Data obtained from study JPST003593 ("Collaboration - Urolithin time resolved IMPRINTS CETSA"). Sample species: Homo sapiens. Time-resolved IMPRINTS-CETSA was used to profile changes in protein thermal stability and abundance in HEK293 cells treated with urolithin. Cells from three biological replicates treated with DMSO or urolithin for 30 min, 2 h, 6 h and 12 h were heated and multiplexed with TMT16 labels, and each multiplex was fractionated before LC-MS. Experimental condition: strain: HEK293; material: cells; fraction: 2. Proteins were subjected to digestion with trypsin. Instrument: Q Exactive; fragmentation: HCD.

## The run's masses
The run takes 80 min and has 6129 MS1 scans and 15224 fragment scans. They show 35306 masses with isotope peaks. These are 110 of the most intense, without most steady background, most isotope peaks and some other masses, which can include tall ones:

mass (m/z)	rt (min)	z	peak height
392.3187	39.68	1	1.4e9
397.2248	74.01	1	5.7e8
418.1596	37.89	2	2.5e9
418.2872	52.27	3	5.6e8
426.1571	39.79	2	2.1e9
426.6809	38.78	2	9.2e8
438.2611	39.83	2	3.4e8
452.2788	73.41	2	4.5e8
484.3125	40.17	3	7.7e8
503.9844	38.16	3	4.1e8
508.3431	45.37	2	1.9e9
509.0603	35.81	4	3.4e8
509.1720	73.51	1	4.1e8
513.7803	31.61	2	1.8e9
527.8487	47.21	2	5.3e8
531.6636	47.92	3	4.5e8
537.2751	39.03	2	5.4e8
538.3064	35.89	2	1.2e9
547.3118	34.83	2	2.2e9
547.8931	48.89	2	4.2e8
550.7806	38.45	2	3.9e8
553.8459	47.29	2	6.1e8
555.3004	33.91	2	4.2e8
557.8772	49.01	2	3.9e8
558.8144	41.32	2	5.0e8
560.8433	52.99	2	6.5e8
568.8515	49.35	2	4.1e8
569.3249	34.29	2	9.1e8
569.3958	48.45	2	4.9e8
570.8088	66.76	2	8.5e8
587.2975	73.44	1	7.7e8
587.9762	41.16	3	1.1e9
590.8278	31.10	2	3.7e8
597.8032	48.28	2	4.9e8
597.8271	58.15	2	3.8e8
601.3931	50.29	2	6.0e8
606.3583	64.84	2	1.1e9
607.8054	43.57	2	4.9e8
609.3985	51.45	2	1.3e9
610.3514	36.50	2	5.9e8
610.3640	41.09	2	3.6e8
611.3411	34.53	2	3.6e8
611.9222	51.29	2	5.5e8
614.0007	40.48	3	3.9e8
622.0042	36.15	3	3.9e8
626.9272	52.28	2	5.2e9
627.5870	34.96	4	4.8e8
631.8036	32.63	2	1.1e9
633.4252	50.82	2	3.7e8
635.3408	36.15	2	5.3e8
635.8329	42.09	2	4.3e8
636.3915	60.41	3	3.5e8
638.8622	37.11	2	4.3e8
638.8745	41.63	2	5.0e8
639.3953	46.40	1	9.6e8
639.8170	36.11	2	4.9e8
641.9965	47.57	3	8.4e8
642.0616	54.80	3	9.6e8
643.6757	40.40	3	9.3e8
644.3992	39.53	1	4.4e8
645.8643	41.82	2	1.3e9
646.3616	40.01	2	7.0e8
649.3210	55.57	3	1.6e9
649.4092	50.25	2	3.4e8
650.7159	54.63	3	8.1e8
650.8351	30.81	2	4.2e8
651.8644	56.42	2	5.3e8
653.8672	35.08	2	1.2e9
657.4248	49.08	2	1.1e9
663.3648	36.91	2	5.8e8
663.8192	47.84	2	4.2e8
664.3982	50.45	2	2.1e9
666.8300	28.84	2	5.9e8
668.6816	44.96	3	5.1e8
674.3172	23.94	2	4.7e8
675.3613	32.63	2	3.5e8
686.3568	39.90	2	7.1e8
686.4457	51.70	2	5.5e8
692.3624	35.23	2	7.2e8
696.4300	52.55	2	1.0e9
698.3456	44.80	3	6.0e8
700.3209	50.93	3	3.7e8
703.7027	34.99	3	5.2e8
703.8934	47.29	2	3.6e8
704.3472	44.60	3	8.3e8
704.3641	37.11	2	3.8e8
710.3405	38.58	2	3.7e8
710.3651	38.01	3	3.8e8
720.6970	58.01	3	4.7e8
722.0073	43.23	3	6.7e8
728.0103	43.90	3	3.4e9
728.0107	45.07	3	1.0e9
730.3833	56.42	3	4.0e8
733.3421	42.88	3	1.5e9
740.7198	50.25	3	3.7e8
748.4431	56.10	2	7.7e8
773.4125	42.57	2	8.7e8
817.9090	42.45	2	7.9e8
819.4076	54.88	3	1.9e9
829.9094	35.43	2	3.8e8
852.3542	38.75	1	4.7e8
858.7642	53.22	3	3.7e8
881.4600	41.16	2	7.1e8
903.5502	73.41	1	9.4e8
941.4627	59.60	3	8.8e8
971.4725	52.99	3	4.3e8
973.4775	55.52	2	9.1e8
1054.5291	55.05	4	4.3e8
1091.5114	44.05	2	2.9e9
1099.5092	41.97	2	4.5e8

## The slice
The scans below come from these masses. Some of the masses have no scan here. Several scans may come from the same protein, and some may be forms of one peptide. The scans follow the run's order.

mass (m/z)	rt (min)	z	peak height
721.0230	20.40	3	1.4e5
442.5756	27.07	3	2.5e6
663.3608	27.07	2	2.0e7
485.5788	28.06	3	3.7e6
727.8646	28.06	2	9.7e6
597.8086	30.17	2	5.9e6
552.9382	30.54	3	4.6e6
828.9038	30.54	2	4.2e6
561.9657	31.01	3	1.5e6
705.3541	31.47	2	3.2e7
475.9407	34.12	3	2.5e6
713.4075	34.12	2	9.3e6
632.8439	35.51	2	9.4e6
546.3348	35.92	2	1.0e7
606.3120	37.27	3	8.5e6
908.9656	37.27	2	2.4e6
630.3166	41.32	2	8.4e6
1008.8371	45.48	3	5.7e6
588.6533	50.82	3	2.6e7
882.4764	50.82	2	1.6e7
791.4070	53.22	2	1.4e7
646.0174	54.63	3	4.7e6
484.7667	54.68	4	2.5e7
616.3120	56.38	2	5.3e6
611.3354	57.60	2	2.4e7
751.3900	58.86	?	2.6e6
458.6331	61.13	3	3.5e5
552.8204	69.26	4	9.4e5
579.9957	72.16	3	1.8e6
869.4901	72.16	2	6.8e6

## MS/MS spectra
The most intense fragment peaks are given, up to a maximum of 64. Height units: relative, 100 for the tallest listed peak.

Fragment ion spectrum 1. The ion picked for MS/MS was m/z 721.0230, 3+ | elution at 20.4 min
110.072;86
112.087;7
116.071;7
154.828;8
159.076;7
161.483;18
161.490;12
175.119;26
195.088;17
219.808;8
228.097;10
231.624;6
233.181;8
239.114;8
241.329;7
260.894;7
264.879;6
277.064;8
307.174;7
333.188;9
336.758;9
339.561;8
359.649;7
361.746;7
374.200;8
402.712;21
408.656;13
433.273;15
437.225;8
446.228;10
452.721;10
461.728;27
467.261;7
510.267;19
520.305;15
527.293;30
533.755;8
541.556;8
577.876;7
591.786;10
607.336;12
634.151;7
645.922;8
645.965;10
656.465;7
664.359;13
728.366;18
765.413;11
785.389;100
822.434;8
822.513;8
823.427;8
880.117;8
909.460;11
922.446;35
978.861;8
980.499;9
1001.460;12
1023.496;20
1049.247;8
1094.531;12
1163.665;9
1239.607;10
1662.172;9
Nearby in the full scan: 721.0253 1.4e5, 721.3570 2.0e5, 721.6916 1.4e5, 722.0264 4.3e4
First choice: [TMTpro]-GASSGTGSASATHGGGSPPGTR [0.99]
Peaks accounted for: 110.072 H immonium | 112.087 R-NH3 immonium | 159.076 internal-AS | 175.119 y1 | 195.088 internal-HG | 239.114 internal-TH | 333.188 y3 | 433.273 b2 | 452.721 y10-H2O++ | 461.728 y10++ | 510.267 y5-NH3 | 520.305 b3 | 527.293 y5 | 607.336 b4 | 664.359 b5 | 728.366 y8 | 765.413 b6 | 785.389 y9 | 822.434 b7 | 909.460 b8 | 922.446 y10 | 980.499 b9 | 1023.496 y11 | 1094.531 y12 | 1239.607 b12

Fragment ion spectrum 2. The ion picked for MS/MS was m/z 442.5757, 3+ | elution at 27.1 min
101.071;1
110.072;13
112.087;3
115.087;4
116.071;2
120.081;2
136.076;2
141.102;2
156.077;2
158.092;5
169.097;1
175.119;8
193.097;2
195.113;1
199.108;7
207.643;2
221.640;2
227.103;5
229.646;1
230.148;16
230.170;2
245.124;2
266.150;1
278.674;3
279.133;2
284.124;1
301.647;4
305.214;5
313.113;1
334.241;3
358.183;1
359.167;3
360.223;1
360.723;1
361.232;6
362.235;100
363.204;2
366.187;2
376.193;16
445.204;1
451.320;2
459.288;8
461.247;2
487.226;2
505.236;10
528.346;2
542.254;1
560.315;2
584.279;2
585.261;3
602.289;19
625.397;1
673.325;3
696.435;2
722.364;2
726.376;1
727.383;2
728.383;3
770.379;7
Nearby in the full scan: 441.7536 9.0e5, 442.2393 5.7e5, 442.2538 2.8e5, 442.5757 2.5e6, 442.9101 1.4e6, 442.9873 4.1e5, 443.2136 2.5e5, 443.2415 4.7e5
First choice: [TMTpro]-GPPPAPEGGSR [0.99]
Peaks accounted for: 112.087 R-NH3 immonium | 141.102 internal-PA-CO | 158.092 y1-NH3 | 169.097 internal-PA | 175.119 y1 | 195.113 internal-PP | 199.108 internal-PE-CO | 227.103 internal-PE | 245.124 y2-NH3 | 266.150 internal-PPA | 284.124 internal-PEG | 301.647 y6++ | 305.214 tag ion | 334.241 a1 | 358.183 y4-H2O | 359.167 y4-NH3 | 362.235 b1 | 363.204 internal-PPPA | 376.193 y4 | 459.288 b2 | 487.226 y5-H2O | 505.236 y5 | 528.346 a3 | 584.279 y6-H2O | 585.261 y6-NH3 | 602.289 y6 | 673.325 y7 | 770.379 y8

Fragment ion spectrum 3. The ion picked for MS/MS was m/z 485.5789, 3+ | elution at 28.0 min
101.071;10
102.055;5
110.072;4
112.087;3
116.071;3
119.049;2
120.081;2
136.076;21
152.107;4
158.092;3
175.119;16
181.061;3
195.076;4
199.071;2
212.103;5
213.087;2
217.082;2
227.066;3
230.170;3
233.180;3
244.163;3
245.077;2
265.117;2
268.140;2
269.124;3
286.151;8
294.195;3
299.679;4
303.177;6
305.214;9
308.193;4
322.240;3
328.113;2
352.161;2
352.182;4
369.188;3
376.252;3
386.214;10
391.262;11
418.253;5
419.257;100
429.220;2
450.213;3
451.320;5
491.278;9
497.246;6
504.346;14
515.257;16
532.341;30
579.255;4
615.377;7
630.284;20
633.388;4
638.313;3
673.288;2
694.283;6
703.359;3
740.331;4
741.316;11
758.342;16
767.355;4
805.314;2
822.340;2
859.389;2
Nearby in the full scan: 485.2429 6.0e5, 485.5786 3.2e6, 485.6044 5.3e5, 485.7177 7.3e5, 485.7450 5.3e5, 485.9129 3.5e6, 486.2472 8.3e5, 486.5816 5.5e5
First choice: [TMTpro]-NLTQDEM[Oxidation]QR [0.99]
Peaks accounted for: 101.071 Q immonium | 102.055 E immonium | 112.087 R-NH3 immonium | 158.092 y1-NH3 | 175.119 y1 | 217.082 internal-DE-CO | 227.066 internal-DE-H2O | 245.077 internal-DE | 286.151 y2-NH3 | 303.177 y2 | 305.214 tag ion | 386.214 y3-CH4SO | 391.262 a1 | 419.257 b1 | 450.213 y3 | 504.346 a2 | 515.257 y4-CH4SO | 532.341 b2 | 579.255 y4 | 615.377 b3-H2O | 630.284 y5-CH4SO | 633.388 b3 | 694.283 y5 | 758.342 y6-CH4SO | 805.314 y6-NH3 | 822.340 y6 | 859.389 y7-CH4SO

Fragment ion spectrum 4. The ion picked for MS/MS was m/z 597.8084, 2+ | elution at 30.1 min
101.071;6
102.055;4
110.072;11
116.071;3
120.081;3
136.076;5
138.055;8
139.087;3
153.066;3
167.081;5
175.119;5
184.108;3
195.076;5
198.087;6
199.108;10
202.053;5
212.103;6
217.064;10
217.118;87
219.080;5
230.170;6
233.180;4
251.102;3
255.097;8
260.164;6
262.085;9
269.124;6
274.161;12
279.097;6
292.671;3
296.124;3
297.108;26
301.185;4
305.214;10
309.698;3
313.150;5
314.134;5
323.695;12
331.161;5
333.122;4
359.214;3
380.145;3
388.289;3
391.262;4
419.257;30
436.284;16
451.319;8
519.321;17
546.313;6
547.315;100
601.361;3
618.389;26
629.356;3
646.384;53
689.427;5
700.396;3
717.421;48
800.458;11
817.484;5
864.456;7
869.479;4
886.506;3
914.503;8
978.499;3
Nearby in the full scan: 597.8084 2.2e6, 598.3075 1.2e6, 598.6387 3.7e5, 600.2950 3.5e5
First choice: [TMTpro]-NQVAM[Oxidation]NPT [0.99]
Peaks accounted for: 101.071 Q immonium | 102.055 y1-H2O | 184.108 internal-NP-CO | 199.108 y2-H2O | 212.103 internal-NP | 217.118 y2 | 219.080 internal-AM[Oxidation] | 262.085 internal-M[Oxidation]N | 305.214 tag ion | 313.150 y3-H2O | 314.134 y3-NH3 | 331.161 y3 | 333.122 internal-AM[Oxidation]N | 391.262 a1 | 419.257 b1 | 519.321 a2 | 547.315 b2 | 618.389 a3 | 629.356 b3-NH3 | 646.384 b3 | 689.427 a4 | 700.396 b4-NH3 | 717.421 b4 | 800.458 b5-CH4SO | 864.456 b5 | 914.503 b6-CH4SO | 978.499 b6

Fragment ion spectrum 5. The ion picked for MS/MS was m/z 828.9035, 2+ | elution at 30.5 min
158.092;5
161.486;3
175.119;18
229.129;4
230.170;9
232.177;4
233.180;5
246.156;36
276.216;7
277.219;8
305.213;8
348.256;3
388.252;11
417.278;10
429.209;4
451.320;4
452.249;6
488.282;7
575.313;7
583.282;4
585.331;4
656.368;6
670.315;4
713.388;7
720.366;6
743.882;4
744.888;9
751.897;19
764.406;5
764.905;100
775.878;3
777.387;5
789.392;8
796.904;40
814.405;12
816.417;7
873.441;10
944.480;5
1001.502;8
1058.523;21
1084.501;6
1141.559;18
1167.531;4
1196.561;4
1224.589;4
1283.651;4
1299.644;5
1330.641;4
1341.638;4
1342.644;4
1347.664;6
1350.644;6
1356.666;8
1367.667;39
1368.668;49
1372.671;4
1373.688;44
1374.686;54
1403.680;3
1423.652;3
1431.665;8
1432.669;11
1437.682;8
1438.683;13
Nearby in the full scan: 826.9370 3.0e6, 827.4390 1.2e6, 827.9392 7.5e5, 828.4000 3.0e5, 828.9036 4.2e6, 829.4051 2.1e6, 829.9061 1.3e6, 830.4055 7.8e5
First choice: [TMTpro]-M[Oxidation]M[Oxidation]GGAGPGSSLEAR [0.99]
Peaks accounted for: 158.092 y1-NH3 | 175.119 y1 | 229.129 y2-NH3 | 246.156 y2 | 305.213 tag ion | 452.249 b1 | 488.282 y4 | 575.313 y5 | 720.366 b5-CH4SO | 777.387 b6-CH4SO | 796.904 precursor-CH4SO++ | 816.417 y8 | 873.441 y9 | 944.480 y10 | 1001.502 y11 | 1058.523 y12 | 1141.559 y13-CH4SO

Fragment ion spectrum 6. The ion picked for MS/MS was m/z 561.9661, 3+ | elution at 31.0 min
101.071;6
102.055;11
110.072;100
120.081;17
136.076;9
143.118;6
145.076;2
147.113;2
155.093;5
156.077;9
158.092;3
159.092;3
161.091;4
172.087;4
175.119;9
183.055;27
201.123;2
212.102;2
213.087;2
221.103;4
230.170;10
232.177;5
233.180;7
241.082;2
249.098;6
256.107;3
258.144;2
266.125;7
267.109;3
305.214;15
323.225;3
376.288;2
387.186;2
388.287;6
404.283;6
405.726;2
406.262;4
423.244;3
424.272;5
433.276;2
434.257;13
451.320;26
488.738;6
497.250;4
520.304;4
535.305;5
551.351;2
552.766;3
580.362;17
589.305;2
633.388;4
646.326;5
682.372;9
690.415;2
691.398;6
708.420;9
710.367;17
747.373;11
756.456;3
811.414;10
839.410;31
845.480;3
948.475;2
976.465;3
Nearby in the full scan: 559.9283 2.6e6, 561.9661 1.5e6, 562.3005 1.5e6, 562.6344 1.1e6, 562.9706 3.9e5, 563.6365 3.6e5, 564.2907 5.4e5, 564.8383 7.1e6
First choice: [TMTpro]-EEFEHQQ[Deamidated]K[TMTpro] [0.99]
Peaks accounted for: 101.071 Q immonium | 102.055 E immonium | 110.072 H immonium | 120.081 F immonium | 249.098 internal-EH-H2O | 266.125 internal-HQ | 267.109 internal-EH | 305.214 tag ion | 406.262 a1 | 423.244 y4++ | 434.257 b1 | 451.320 y1 | 488.738 b5++ | 535.305 a2 | 552.766 b6++ | 580.362 y2 | 682.372 a3 | 690.415 y3-H2O | 691.398 y3-NH3 | 708.420 y3 | 710.367 b3 | 811.414 a4 | 839.410 b4 | 845.480 y4 | 948.475 a5 | 976.465 b5

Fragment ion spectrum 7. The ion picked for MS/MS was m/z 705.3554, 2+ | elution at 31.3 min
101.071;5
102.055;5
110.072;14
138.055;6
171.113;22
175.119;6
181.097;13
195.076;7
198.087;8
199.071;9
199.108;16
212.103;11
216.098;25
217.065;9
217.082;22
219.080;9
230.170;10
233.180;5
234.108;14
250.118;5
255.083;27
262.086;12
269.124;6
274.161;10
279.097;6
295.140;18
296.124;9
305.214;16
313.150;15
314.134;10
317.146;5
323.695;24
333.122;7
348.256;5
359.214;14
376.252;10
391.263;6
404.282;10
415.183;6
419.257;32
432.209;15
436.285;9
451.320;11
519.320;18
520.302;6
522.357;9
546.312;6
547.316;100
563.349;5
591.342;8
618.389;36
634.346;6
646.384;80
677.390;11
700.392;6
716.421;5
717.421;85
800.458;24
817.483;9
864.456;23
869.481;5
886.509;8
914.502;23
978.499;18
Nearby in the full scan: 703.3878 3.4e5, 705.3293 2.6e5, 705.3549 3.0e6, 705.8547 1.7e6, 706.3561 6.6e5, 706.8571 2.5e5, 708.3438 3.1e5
Against scan 4, the neutral mass is about 215.09 Da heavier. Shared peaks include that scan's b1, b2, b3, b4, b5 and b6. Shifted by that mass: that scan's y2 to 432.209 (y4 here).
First choice: [TMTpro]-NQVAM[Oxidation]NPTNT [0.99]
Peaks accounted for: 101.071 Q immonium | 102.055 y1-H2O | 171.113 internal-VA | 181.097 internal-PT-H2O | 199.108 internal-PT | 212.103 internal-NP | 216.098 y2-H2O | 217.082 y2-NH3 | 219.080 internal-AM[Oxidation] | 234.108 y2 | 262.086 internal-M[Oxidation]N | 295.140 internal-NPT-H2O | 305.214 tag ion | 313.150 internal-NPT | 317.146 y3-H2O | 333.122 internal-AM[Oxidation]N | 391.263 a1 | 415.183 y4-NH3 | 419.257 b1 | 432.209 y4 | 519.320 a2 | 547.316 b2 | 618.389 a3 | 646.384 b3 | 700.392 b4-NH3 | 717.421 b4 | 800.458 b5-CH4SO | 864.456 b5 | 914.502 b6-CH4SO | 978.499 b6

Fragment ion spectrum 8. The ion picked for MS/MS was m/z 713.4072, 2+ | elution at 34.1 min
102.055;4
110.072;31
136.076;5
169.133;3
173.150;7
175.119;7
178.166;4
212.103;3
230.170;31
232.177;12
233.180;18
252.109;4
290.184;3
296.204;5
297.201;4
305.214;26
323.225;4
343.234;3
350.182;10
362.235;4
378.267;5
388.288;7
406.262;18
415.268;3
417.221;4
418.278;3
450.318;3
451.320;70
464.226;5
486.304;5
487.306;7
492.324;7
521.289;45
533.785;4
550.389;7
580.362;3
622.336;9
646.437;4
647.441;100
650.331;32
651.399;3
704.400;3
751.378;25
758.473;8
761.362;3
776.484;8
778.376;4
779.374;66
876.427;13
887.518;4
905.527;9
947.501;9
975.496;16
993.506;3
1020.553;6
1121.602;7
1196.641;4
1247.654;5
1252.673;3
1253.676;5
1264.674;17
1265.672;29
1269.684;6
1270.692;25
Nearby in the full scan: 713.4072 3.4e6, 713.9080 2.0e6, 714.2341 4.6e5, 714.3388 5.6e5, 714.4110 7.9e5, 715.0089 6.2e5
First choice: [TMTpro]-TDEEPVK[TMTpro] [0.99]
Peaks accounted for: 102.055 E immonium | 305.214 tag ion | 378.267 a1 | 406.262 b1 | 451.320 y1 | 521.289 b2 | 550.389 y2 | 622.336 a3 | 647.441 y3 | 650.331 b3 | 704.400 precursor-H2O++ | 751.378 a4 | 758.473 y4-H2O | 761.362 b4-H2O | 776.484 y4 | 779.374 b4 | 876.427 b5 | 887.518 y5-H2O | 905.527 y5 | 947.501 a6 | 975.496 b6 | 1020.553 y6

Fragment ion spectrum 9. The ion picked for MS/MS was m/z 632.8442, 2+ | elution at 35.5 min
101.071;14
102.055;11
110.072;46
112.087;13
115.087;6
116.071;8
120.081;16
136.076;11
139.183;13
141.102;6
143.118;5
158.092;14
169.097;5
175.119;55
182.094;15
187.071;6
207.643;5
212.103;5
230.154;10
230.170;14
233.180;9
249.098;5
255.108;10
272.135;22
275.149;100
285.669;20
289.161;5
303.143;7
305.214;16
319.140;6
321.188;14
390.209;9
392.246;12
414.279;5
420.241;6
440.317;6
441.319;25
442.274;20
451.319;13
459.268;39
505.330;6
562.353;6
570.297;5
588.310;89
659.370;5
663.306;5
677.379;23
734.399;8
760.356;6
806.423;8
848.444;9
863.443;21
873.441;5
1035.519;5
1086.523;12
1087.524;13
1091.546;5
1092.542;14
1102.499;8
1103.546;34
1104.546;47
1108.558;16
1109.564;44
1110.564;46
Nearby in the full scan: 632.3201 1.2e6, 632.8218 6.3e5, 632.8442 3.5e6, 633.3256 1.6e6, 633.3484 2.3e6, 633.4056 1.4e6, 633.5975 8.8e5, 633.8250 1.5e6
First choice: [TMTpro]-SLGDEGLNR [0.99]
Peaks accounted for: 102.055 E immonium | 112.087 R-NH3 immonium | 158.092 y1-NH3 | 175.119 y1 | 272.135 y2-NH3 | 289.161 y2 | 305.214 tag ion | 392.246 b1 | 459.268 y4 | 505.330 b2 | 562.353 b3 | 570.297 y5-H2O | 588.310 y5 | 659.370 b4-H2O | 677.379 b4 | 760.356 y7 | 806.423 b5 | 863.443 b6 | 873.441 y8

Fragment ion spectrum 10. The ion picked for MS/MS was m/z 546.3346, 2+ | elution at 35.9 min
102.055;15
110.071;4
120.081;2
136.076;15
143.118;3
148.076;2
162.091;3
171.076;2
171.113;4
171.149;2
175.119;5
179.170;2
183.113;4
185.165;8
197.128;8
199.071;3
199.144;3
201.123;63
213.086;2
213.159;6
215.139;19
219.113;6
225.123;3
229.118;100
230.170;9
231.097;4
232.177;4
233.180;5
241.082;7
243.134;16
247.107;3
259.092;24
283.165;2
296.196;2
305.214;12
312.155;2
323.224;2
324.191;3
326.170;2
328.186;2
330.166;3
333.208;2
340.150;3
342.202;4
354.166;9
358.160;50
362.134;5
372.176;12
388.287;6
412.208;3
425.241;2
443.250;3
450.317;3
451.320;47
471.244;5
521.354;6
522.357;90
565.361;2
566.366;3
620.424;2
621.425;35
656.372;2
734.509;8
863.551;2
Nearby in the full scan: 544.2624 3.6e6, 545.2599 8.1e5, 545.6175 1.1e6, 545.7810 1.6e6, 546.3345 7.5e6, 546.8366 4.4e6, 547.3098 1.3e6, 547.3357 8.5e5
First choice: VEEIVAK[TMTpro] [0.50]; or VEELVAK[TMTpro] [0.50]
Peaks accounted for (best match): 102.055 E immonium | 143.118 internal-VA-CO | 171.113 internal-VA | 185.165 internal-IV-CO | 201.123 a2 | 213.159 internal-IV | 215.139 internal-EI-CO | 225.123 internal-EI-H2O | 229.118 b2 | 231.097 internal-EE-CO | 241.082 internal-EE-H2O | 243.134 internal-EI | 259.092 internal-EE | 305.214 tag ion | 324.191 internal-EIV-H2O | 330.166 a3 | 340.150 b3-H2O | 342.202 internal-EIV | 354.166 internal-EEI-H2O | 358.160 b3 | 372.176 internal-EEI | 443.250 a4 | 451.320 y1 | 471.244 b4 | 522.357 y2 | 621.425 y3 | 734.509 y4 | 863.551 y5

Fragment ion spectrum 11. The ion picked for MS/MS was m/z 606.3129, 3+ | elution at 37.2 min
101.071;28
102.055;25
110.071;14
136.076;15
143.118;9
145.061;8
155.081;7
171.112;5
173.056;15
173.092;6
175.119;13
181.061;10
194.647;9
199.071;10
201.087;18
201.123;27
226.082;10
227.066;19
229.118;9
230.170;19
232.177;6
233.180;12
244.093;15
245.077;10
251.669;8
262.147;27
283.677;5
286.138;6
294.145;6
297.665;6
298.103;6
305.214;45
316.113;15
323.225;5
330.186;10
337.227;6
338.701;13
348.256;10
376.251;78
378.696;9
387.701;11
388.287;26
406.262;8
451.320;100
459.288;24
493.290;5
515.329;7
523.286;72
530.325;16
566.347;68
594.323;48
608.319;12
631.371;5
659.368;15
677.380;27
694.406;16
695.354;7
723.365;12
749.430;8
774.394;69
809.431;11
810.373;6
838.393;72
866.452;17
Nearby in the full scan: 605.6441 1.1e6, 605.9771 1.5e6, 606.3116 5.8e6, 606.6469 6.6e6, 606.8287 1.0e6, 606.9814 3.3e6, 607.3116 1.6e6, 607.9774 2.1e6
First choice: [TMTpro]-AM[Oxidation]AEDLGDQDK[TMTpro] [0.99]
Peaks accounted for: 101.071 Q immonium | 102.055 E immonium | 143.118 internal-LG-CO | 145.061 internal-GD-CO | 171.112 internal-LG | 173.056 internal-GD | 173.092 internal-AE-CO | 201.087 internal-AE | 201.123 internal-DL-CO | 227.066 internal-ED-H2O | 229.118 internal-DL | 244.093 internal-DQ | 245.077 internal-ED | 283.677 y2++ | 286.138 internal-DLG | 298.103 internal-AED-H2O | 305.214 tag ion | 316.113 internal-AED | 338.701 y3-H2O++ | 348.256 a1 | 376.251 b1 | 451.320 y1 | 459.288 b2-CH4SO | 523.286 b2 | 530.325 b3-CH4SO | 566.347 y2 | 594.323 b3 | 659.368 b4-CH4SO | 677.380 y3-NH3 | 694.406 y3 | 723.365 b4 | 774.394 b5-CH4SO | 809.431 y4 | 838.393 b5 | 866.452 y5

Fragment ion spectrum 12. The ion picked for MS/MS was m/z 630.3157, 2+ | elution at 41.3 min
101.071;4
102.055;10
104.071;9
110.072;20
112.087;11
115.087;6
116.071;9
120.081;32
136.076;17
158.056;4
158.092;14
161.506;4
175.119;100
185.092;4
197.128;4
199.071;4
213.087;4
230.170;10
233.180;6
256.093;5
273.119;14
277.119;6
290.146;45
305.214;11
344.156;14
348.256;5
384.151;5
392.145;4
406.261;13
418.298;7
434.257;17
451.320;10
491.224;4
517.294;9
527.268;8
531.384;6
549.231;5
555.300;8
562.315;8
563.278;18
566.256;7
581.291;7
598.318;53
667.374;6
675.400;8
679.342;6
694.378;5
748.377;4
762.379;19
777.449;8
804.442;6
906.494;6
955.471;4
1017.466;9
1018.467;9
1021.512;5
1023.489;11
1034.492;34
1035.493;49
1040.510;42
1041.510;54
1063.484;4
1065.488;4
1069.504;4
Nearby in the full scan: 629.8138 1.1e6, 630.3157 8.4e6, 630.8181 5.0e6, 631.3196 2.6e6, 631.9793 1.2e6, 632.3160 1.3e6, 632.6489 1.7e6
First choice: [TMTpro]-EM[Oxidation]LFEDR [0.98]
Peaks accounted for: 102.055 E immonium | 112.087 R-NH3 immonium | 120.081 F immonium | 158.092 y1-NH3 | 175.119 y1 | 273.119 y2-NH3 | 290.146 y2 | 305.214 tag ion | 392.145 internal-FED | 406.261 a1 | 434.257 b1 | 517.294 b2-CH4SO | 549.231 y4-NH3 | 563.278 b2-H2O | 566.256 y4 | 581.291 b2 | 598.318 precursor-CH4SO++ | 679.342 y5 | 694.378 b3 | 762.379 y6-CH4SO | 777.449 b4-CH4SO | 906.494 b5-CH4SO | 1021.512 b6-CH4SO

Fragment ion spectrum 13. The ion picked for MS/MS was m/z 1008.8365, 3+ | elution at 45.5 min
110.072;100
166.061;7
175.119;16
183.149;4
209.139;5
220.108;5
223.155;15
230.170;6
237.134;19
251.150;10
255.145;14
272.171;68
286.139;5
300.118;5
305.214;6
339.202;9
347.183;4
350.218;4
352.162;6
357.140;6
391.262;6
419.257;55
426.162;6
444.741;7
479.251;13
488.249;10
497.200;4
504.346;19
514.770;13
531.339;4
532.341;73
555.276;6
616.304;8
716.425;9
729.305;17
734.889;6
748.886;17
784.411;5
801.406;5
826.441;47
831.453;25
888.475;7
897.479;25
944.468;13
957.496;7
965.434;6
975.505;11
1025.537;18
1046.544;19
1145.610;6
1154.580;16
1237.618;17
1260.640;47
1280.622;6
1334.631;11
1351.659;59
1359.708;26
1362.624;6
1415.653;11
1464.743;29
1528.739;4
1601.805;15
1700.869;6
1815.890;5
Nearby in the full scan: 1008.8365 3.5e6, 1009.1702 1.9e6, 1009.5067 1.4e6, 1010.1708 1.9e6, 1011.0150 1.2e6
First choice: [TMTpro]-NLPSDGSAVDVHINM[Oxidation]EQAPIQSEPR [0.99]
Peaks accounted for: 110.072 H immonium | 175.119 y1 | 209.139 internal-VH-CO | 223.155 internal-HI-CO | 237.134 internal-VH | 251.150 internal-HI | 255.145 y2-NH3 | 272.171 y2 | 286.139 internal-AVD | 300.118 internal-PSD | 305.214 tag ion | 339.202 internal-PIQ | 350.218 internal-VHI | 352.162 internal-DVH | 357.140 internal-PSDG | 391.262 a1 | 419.257 b1 | 488.249 y4 | 504.346 a2 | 532.341 b2 | 555.276 internal-PIQSE | 616.304 y5 | 716.425 b4 | 748.886 b12++ | 826.441 y7 | 831.453 b5 | 888.475 b6 | 897.479 y8 | 957.496 b7-H2O | 975.505 b7 | 1025.537 y9 | 1046.544 b8 | 1145.610 b9 | 1154.580 y10 | 1237.618 y11-CH4SO | 1260.640 b10 | 1351.659 y12-CH4SO | 1359.708 b11 | 1415.653 y12 | 1464.743 y13-CH4SO | 1528.739 y13 | 1601.805 y14-CH4SO | 1700.869 y15-CH4SO | 1815.890 y16-CH4SO

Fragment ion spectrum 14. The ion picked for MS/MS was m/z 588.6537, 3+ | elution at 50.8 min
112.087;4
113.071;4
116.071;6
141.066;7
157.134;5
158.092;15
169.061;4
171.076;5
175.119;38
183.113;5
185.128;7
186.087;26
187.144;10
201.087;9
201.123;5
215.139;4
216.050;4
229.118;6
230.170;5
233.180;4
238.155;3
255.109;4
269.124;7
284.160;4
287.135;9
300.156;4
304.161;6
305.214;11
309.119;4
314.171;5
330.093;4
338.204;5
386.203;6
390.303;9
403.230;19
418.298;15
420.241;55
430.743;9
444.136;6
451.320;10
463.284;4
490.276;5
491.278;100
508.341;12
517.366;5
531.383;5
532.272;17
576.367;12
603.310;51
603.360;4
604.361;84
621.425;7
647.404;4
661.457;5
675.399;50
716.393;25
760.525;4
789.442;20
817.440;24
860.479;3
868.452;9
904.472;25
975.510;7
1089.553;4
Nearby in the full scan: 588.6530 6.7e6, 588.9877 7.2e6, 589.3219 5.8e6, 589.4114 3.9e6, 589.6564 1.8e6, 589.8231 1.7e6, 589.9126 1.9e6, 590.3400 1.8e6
First choice: [TMTpro]-N[Deamidated]AIANASTLAEVER [0.99]
Peaks accounted for: 112.087 R-NH3 immonium | 157.134 internal-AI-CO | 158.092 y1-NH3 | 175.119 y1 | 185.128 internal-AI | 186.087 internal-AN | 187.144 internal-TL-CO | 201.087 internal-AE | 201.123 internal-EV-CO | 215.139 internal-TL | 229.118 internal-EV | 287.135 y2-NH3 | 300.156 internal-AEV | 304.161 y2 | 305.214 tag ion | 314.171 internal-LAE | 386.203 y3-NH3 | 403.230 y3 | 420.241 b1 | 463.284 a2 | 491.278 b2 | 532.272 y4 | 576.367 a3 | 603.310 y5 | 604.361 b3 | 647.404 a4 | 675.399 b4 | 716.393 y6 | 789.442 b5 | 817.440 y7 | 860.479 b6 | 904.472 y8 | 975.510 y9 | 1089.553 y10

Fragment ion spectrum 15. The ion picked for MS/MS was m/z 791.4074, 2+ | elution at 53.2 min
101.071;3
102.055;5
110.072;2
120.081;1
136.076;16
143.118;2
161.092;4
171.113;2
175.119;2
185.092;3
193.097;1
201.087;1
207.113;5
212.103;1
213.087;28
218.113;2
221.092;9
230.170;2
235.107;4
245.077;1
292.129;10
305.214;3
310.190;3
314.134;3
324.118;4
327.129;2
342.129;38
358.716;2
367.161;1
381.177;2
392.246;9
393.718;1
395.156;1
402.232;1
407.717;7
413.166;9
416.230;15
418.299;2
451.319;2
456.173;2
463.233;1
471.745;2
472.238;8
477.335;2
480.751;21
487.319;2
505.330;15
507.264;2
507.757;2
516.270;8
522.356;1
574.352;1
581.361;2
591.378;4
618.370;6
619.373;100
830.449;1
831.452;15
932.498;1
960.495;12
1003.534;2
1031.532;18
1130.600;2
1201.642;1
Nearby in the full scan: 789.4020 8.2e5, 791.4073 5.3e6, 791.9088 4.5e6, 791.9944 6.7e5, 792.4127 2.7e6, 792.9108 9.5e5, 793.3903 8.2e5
First choice: [TMTpro]-SINPDEAVAYGAA [0.99]
Peaks accounted for: 102.055 E immonium | 136.076 Y immonium | 143.118 internal-AV-CO | 161.092 y2 | 171.113 internal-AV | 185.092 internal-PD-CO | 193.097 internal-YG-CO | 201.087 internal-EA | 207.113 internal-AY-CO | 212.103 internal-NP | 213.087 internal-PD | 218.113 y3 | 221.092 internal-YG | 235.107 internal-AY | 245.077 internal-DE | 292.129 internal-AYG | 305.214 tag ion | 324.118 internal-PDE-H2O | 327.129 internal-NPD | 342.129 internal-PDE | 381.177 y4 | 392.246 b1 | 413.166 internal-PDEA | 456.173 internal-NPDE | 477.335 a2 | 487.319 b2-H2O | 505.330 b2 | 591.378 a3 | 619.373 b3 | 831.452 b5 | 932.498 a6 | 960.495 b6 | 1003.534 a7 | 1031.532 b7 | 1130.600 b8 | 1201.642 b9

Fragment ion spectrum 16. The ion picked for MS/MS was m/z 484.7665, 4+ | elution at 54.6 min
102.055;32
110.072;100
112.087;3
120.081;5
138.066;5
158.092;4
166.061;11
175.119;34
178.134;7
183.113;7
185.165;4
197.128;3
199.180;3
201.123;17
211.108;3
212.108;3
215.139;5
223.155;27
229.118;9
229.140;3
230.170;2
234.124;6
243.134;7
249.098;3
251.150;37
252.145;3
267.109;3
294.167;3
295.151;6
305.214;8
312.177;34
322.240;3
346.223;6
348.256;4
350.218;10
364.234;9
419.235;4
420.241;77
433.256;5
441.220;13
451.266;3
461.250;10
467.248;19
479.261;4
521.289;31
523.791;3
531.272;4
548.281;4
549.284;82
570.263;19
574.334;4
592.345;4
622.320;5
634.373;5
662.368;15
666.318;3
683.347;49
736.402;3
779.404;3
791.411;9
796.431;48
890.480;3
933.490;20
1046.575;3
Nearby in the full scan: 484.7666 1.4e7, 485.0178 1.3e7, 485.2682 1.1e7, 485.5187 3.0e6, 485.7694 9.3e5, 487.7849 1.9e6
First choice: [TMTpro]-DELEVIHLIEEHR [0.99]
Peaks accounted for: 102.055 E immonium | 110.072 H immonium | 112.087 R-NH3 immonium | 158.092 y1-NH3 | 175.119 y1 | 201.123 internal-EV-CO | 211.108 internal-EV-H2O | 212.108 y3-H2O++ | 215.139 internal-EL-CO | 223.155 internal-IH-CO | 229.118 internal-EV | 243.134 internal-EL | 249.098 internal-EH-H2O | 251.150 internal-IH | 267.109 internal-EH | 294.167 y2-H2O | 295.151 y2-NH3 | 305.214 tag ion | 312.177 y2 | 350.218 internal-VIH | 364.234 internal-IHL | 420.241 b1 | 441.220 y3 | 467.248 y7++ | 479.261 internal-EVIH | 521.289 a2 | 523.791 y8++ | 531.272 b2-H2O | 549.284 b2 | 570.263 y4 | 634.373 a3 | 662.368 b3 | 666.318 y5-NH3 | 683.347 y5 | 779.404 y6-NH3 | 791.411 b4 | 796.431 y6 | 890.480 b5 | 933.490 y7 | 1046.575 y8

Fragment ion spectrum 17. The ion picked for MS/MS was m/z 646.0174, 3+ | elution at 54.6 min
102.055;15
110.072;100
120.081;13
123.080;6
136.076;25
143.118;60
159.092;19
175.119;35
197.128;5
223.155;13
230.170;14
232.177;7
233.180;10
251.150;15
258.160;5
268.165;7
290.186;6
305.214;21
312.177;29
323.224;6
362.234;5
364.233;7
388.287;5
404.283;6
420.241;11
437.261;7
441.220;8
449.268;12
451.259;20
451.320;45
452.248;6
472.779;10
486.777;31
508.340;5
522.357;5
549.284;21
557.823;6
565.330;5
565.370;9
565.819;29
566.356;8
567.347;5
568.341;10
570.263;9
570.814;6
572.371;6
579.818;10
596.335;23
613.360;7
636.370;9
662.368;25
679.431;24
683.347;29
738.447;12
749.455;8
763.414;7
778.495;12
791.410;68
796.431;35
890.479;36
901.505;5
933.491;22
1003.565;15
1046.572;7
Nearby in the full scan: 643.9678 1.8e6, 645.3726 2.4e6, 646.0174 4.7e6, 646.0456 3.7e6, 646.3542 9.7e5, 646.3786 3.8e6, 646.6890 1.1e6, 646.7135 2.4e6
Same neutral mass as scan 16, at another charge and at about the same time. The peaks in common include scan 16's y1, y2, y3, y4, y5, y6, y7 and y8.
First choice: [TMTpro]-DELEVIHLIEEHR [0.99]
Peaks accounted for: 102.055 E immonium | 110.072 H immonium | 175.119 y1 | 223.155 internal-IH-CO | 251.150 internal-IH | 305.214 tag ion | 312.177 y2 | 364.233 internal-IHL | 420.241 b1 | 441.220 y3 | 549.284 b2 | 570.263 y4 | 570.814 b7++ | 662.368 b3 | 683.347 y5 | 763.414 a4 | 791.410 b4 | 796.431 y6 | 890.479 b5 | 933.491 y7 | 1003.565 b6 | 1046.572 y8

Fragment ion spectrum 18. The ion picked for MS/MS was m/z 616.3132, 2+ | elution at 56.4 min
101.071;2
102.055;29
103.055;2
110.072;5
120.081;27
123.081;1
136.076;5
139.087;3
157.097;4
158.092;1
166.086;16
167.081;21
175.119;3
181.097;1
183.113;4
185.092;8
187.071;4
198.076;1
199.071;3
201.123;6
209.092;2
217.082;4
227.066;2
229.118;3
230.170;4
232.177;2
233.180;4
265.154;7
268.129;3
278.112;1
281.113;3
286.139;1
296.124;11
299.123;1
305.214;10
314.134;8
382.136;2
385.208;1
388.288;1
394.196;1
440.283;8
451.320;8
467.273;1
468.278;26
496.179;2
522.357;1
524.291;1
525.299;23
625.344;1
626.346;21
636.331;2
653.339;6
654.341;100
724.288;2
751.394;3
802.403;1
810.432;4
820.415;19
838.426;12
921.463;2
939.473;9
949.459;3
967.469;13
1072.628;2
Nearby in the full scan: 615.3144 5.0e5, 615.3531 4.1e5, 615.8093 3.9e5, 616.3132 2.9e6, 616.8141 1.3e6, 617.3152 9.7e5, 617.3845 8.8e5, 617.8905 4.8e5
First choice: [TMTpro]-YGEPSEVF [0.99]
Peaks accounted for: 102.055 E immonium | 120.081 F immonium | 136.076 Y immonium | 157.097 internal-PS-CO | 166.086 y1 | 167.081 internal-PS-H2O | 185.092 internal-PS | 187.071 internal-GE | 199.071 internal-SE-H2O | 201.123 internal-EV-CO | 217.082 internal-SE | 229.118 internal-EV | 265.154 y2 | 296.124 internal-EPS-H2O | 305.214 tag ion | 314.134 internal-EPS | 394.196 y3 | 440.283 a1 | 468.278 b1 | 525.299 b2 | 626.346 a3 | 636.331 b3-H2O | 654.341 b3 | 751.394 b4 | 810.432 a5 | 820.415 b5-H2O | 838.426 b5 | 939.473 a6 | 949.459 b6-H2O | 967.469 b6

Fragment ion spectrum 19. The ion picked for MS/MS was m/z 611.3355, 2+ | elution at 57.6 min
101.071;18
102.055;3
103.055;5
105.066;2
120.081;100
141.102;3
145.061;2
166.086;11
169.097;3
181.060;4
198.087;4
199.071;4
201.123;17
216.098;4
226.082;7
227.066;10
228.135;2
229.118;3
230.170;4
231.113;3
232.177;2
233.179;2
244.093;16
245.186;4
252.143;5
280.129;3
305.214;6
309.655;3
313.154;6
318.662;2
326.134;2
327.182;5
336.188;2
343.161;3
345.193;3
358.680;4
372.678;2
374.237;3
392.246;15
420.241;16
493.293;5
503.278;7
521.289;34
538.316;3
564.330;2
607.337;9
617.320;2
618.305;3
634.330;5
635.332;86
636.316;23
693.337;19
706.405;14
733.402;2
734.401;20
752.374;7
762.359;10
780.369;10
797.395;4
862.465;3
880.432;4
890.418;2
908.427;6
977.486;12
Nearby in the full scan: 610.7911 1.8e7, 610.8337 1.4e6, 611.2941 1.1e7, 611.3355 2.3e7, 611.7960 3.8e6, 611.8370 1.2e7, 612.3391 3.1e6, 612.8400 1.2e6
First choice: [TMTpro]-SENVQDLL [0.98]
Peaks accounted for: 101.071 Q immonium | 102.055 E immonium | 245.186 y2 | 305.214 tag ion | 343.161 internal-ENV | 392.246 b1 | 493.293 a2 | 503.278 b2-H2O | 521.289 b2 | 607.337 a3 | 617.320 b3-H2O | 618.305 b3-NH3 | 635.332 b3 | 706.405 a4 | 734.401 b4 | 862.465 b5 | 977.486 b6

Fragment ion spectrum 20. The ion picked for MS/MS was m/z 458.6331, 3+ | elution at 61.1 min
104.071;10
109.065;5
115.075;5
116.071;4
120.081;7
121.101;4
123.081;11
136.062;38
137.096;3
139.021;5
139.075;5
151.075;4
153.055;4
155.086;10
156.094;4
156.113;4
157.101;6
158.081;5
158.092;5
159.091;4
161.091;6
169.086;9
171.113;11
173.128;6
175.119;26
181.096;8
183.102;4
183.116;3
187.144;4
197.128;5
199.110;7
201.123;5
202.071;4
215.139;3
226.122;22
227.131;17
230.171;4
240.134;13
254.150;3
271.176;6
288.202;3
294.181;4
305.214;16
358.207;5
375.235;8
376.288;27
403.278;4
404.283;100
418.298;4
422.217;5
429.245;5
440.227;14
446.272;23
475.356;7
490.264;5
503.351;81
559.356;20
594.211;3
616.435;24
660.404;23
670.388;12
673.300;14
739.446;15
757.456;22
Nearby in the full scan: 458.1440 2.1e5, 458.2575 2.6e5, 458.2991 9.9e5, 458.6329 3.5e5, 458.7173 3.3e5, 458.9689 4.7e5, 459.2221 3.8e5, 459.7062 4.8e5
First choice: [TMTpro]-VVLPTLASLR with an M+1 precursor [0.99]
Peaks accounted for: 158.092 y1-NH3 | 171.113 internal-PT-CO | 173.128 internal-SL-CO | 175.119 y1 | 181.096 internal-PT-H2O | 187.144 internal-TL-CO | 197.128 internal-TL-H2O | 199.110 internal-PT | 201.123 internal-SL | 215.139 internal-TL | 271.176 y2-NH3 | 288.202 y2 | 305.214 tag ion | 358.207 y3-NH3 | 375.235 y3 | 376.288 a1 | 404.283 b1 | 429.245 y4-NH3 | 446.272 y4 | 475.356 a2 | 503.351 b2 | 559.356 y5 | 616.435 b3 | 660.404 y6 | 739.446 y7-H2O | 757.456 y7

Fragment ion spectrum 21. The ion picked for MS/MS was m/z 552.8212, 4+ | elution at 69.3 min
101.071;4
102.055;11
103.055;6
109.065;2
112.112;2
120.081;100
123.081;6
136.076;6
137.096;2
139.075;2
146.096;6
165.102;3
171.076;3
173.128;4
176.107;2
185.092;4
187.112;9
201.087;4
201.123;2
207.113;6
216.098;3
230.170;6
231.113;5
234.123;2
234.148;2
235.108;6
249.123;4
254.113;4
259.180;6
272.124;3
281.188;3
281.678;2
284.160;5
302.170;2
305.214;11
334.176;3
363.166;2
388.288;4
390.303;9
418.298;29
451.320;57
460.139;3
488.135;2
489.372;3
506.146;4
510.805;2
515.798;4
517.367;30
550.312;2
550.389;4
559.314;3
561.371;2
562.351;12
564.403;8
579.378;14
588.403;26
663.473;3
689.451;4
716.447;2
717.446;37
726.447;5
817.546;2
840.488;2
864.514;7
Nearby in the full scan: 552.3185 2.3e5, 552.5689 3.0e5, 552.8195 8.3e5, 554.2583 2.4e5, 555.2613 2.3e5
First choice: [TMTpro]-LVAEFTTSLTNFQK[TMTpro] with an M+1 precursor [0.99]
Peaks accounted for: 101.071 Q immonium | 102.055 E immonium | 120.081 F immonium | 173.128 internal-SL-CO | 201.087 internal-AE | 201.123 internal-SL | 216.098 internal-TN | 231.113 internal-FT-H2O | 249.123 internal-FT | 281.678 y2-NH3++ | 284.160 internal-TSL-H2O | 302.170 internal-TSL | 305.214 tag ion | 363.166 internal-TNF | 390.303 a1 | 418.298 b1 | 451.320 y1 | 489.372 a2 | 517.367 b2 | 561.371 y2-H2O | 562.351 y2-NH3 | 579.378 y2 | 588.403 b3 | 689.451 a4 | 717.446 b4 | 726.447 y3 | 840.488 y4 | 864.514 b5

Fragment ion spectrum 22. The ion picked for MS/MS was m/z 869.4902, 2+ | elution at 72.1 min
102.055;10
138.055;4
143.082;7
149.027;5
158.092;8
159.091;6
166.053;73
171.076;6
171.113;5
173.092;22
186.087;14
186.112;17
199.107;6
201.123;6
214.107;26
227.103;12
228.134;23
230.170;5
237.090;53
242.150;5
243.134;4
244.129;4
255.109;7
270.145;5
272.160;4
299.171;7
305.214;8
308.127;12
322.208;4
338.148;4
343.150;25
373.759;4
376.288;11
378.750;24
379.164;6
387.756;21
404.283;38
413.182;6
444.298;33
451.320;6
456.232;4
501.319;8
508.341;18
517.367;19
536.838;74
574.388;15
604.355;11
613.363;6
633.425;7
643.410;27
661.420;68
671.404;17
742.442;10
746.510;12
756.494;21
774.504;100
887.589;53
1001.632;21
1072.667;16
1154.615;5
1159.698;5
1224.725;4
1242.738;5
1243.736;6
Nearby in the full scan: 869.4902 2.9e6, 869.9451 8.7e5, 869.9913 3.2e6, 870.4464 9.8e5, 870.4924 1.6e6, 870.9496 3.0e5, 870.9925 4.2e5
First choice: [TMTpro]-VLGSILNASTVAAAM[Oxidation] [0.99]
Peaks accounted for: 102.055 y1-CH4SO | 143.082 internal-AA | 158.092 internal-NA-CO | 166.053 y1 | 171.113 internal-LG | 173.092 y2-CH4SO | 186.087 internal-NA | 201.123 internal-SI | 228.134 internal-LN | 237.090 y2 | 242.150 internal-VAA | 244.129 y3-CH4SO | 272.160 internal-TVA | 299.171 internal-LNA | 305.214 tag ion | 308.127 y3 | 376.288 a1 | 379.164 y4 | 404.283 b1 | 517.367 b2 | 574.388 b3 | 633.425 a4 | 643.410 b4-H2O | 661.420 b4 | 746.510 a5 | 756.494 b5-H2O | 774.504 b5 | 887.589 b6 | 1001.632 b7 | 1072.667 b8 | 1159.698 b9 | 1242.738 b10-H2O | 1243.736 b10-H2O isotope

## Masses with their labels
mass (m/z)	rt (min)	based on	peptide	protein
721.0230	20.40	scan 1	[TMTpro]-GASSGTGSASATHGGGSPPGTR	BAG6
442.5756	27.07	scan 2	[TMTpro]-GPPPAPEGGSR	BAG6
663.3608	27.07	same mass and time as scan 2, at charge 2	[TMTpro]-GPPPAPEGGSR	BAG6
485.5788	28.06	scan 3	[TMTpro]-NLTQDEM[Oxidation]QR	EIF3A
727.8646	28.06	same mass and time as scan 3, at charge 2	[TMTpro]-NLTQDEM[Oxidation]QR	EIF3A
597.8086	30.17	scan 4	[TMTpro]-NQVAM[Oxidation]NPT	HSPA8 (or a close relative)
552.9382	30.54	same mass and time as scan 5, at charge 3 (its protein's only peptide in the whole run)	[TMTpro]-M[Oxidation]M[Oxidation]GGAGPGSSLEAR	WIZ (or a close relative) (rests on one peptide)
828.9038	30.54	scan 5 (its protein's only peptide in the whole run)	[TMTpro]-M[Oxidation]M[Oxidation]GGAGPGSSLEAR	WIZ (or a close relative) (rests on one peptide)
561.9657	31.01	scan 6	[TMTpro]-EEFEHQQ[Deamidated]K[TMTpro]	HSPA8
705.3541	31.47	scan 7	[TMTpro]-NQVAM[Oxidation]NPTNT	HSPA8 (or a close relative)
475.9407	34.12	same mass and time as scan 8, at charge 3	[TMTpro]-TDEEPVK[TMTpro]	HNRNPDL
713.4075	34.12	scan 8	[TMTpro]-TDEEPVK[TMTpro]	HNRNPDL
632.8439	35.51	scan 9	[TMTpro]-SLGDEGLNR	PLCB3
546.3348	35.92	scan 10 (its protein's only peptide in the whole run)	VEEIVAK[TMTpro] (I or L uncertain)	UBE4B (or a close relative) (rests on one peptide)
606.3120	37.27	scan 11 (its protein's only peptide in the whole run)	[TMTpro]-AM[Oxidation]AEDLGDQDK[TMTpro]	RTF1 (rests on one peptide)
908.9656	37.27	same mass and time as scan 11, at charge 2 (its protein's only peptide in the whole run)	[TMTpro]-AM[Oxidation]AEDLGDQDK[TMTpro]	RTF1 (rests on one peptide)
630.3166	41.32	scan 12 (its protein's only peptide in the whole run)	[TMTpro]-EM[Oxidation]LFEDR	RSBN1L (rests on one peptide)
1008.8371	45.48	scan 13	[TMTpro]-NLPSDGSAVDVHINM[Oxidation]EQAPIQSEPR	BAG6
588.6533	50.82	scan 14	[TMTpro]-N[Deamidated]AIANASTLAEVER	SNRPA1
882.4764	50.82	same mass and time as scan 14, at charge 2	[TMTpro]-N[Deamidated]AIANASTLAEVER	SNRPA1
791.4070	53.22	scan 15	[TMTpro]-SINPDEAVAYGAA	HSPA8 (or a close relative)
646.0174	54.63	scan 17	[TMTpro]-DELEVIHLIEEHR	RO60
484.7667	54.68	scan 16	[TMTpro]-DELEVIHLIEEHR	RO60
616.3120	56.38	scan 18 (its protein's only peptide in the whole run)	[TMTpro]-YGEPSEVF	PSPC1 (rests on one peptide)
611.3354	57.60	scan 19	[TMTpro]-SENVQDLL	HSPA8 (or a close relative)
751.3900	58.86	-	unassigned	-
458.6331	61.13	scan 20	[TMTpro]-VVLPTLASLR with an M+1 precursor	PLCB3
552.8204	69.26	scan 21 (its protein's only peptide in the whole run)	[TMTpro]-LVAEFTTSLTNFQK[TMTpro] with an M+1 precursor	STX7 (rests on one peptide)
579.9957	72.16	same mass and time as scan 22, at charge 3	[TMTpro]-VLGSILNASTVAAAM[Oxidation]	RO60
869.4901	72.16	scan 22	[TMTpro]-VLGSILNASTVAAAM[Oxidation]	RO60

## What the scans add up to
- Scans 1, 2 and 13: 3 peptides of Large proline-rich protein BAG6 (BAG6, P46379). These scans cover residues 97-118, 139-163 and 987-997 of its 1132 residues.
- Scans 4, 6, 7, 15 and 19: 5 peptides of Heat shock cognate 71 kDa protein (HSPA8, P11142). These scans cover residues 57-66, 362-374, 385-392 and 590-597 of its 646 residues. 4 of the peptides could also come from a close relative.
- Scans 9 and 20: 2 peptides of 1-phosphatidylinositol 4,5-bisphosphate phosphodiesterase beta-3 (PLCB3, Q01970). These scans cover residues 537-545 and 786-795 of its 1234 residues.
- Scans 16, 17 and 22: 2 peptides of RNA-binding protein RO60 (RO60, P10155). These scans cover residues 240-252 and 385-399 of its 538 residues.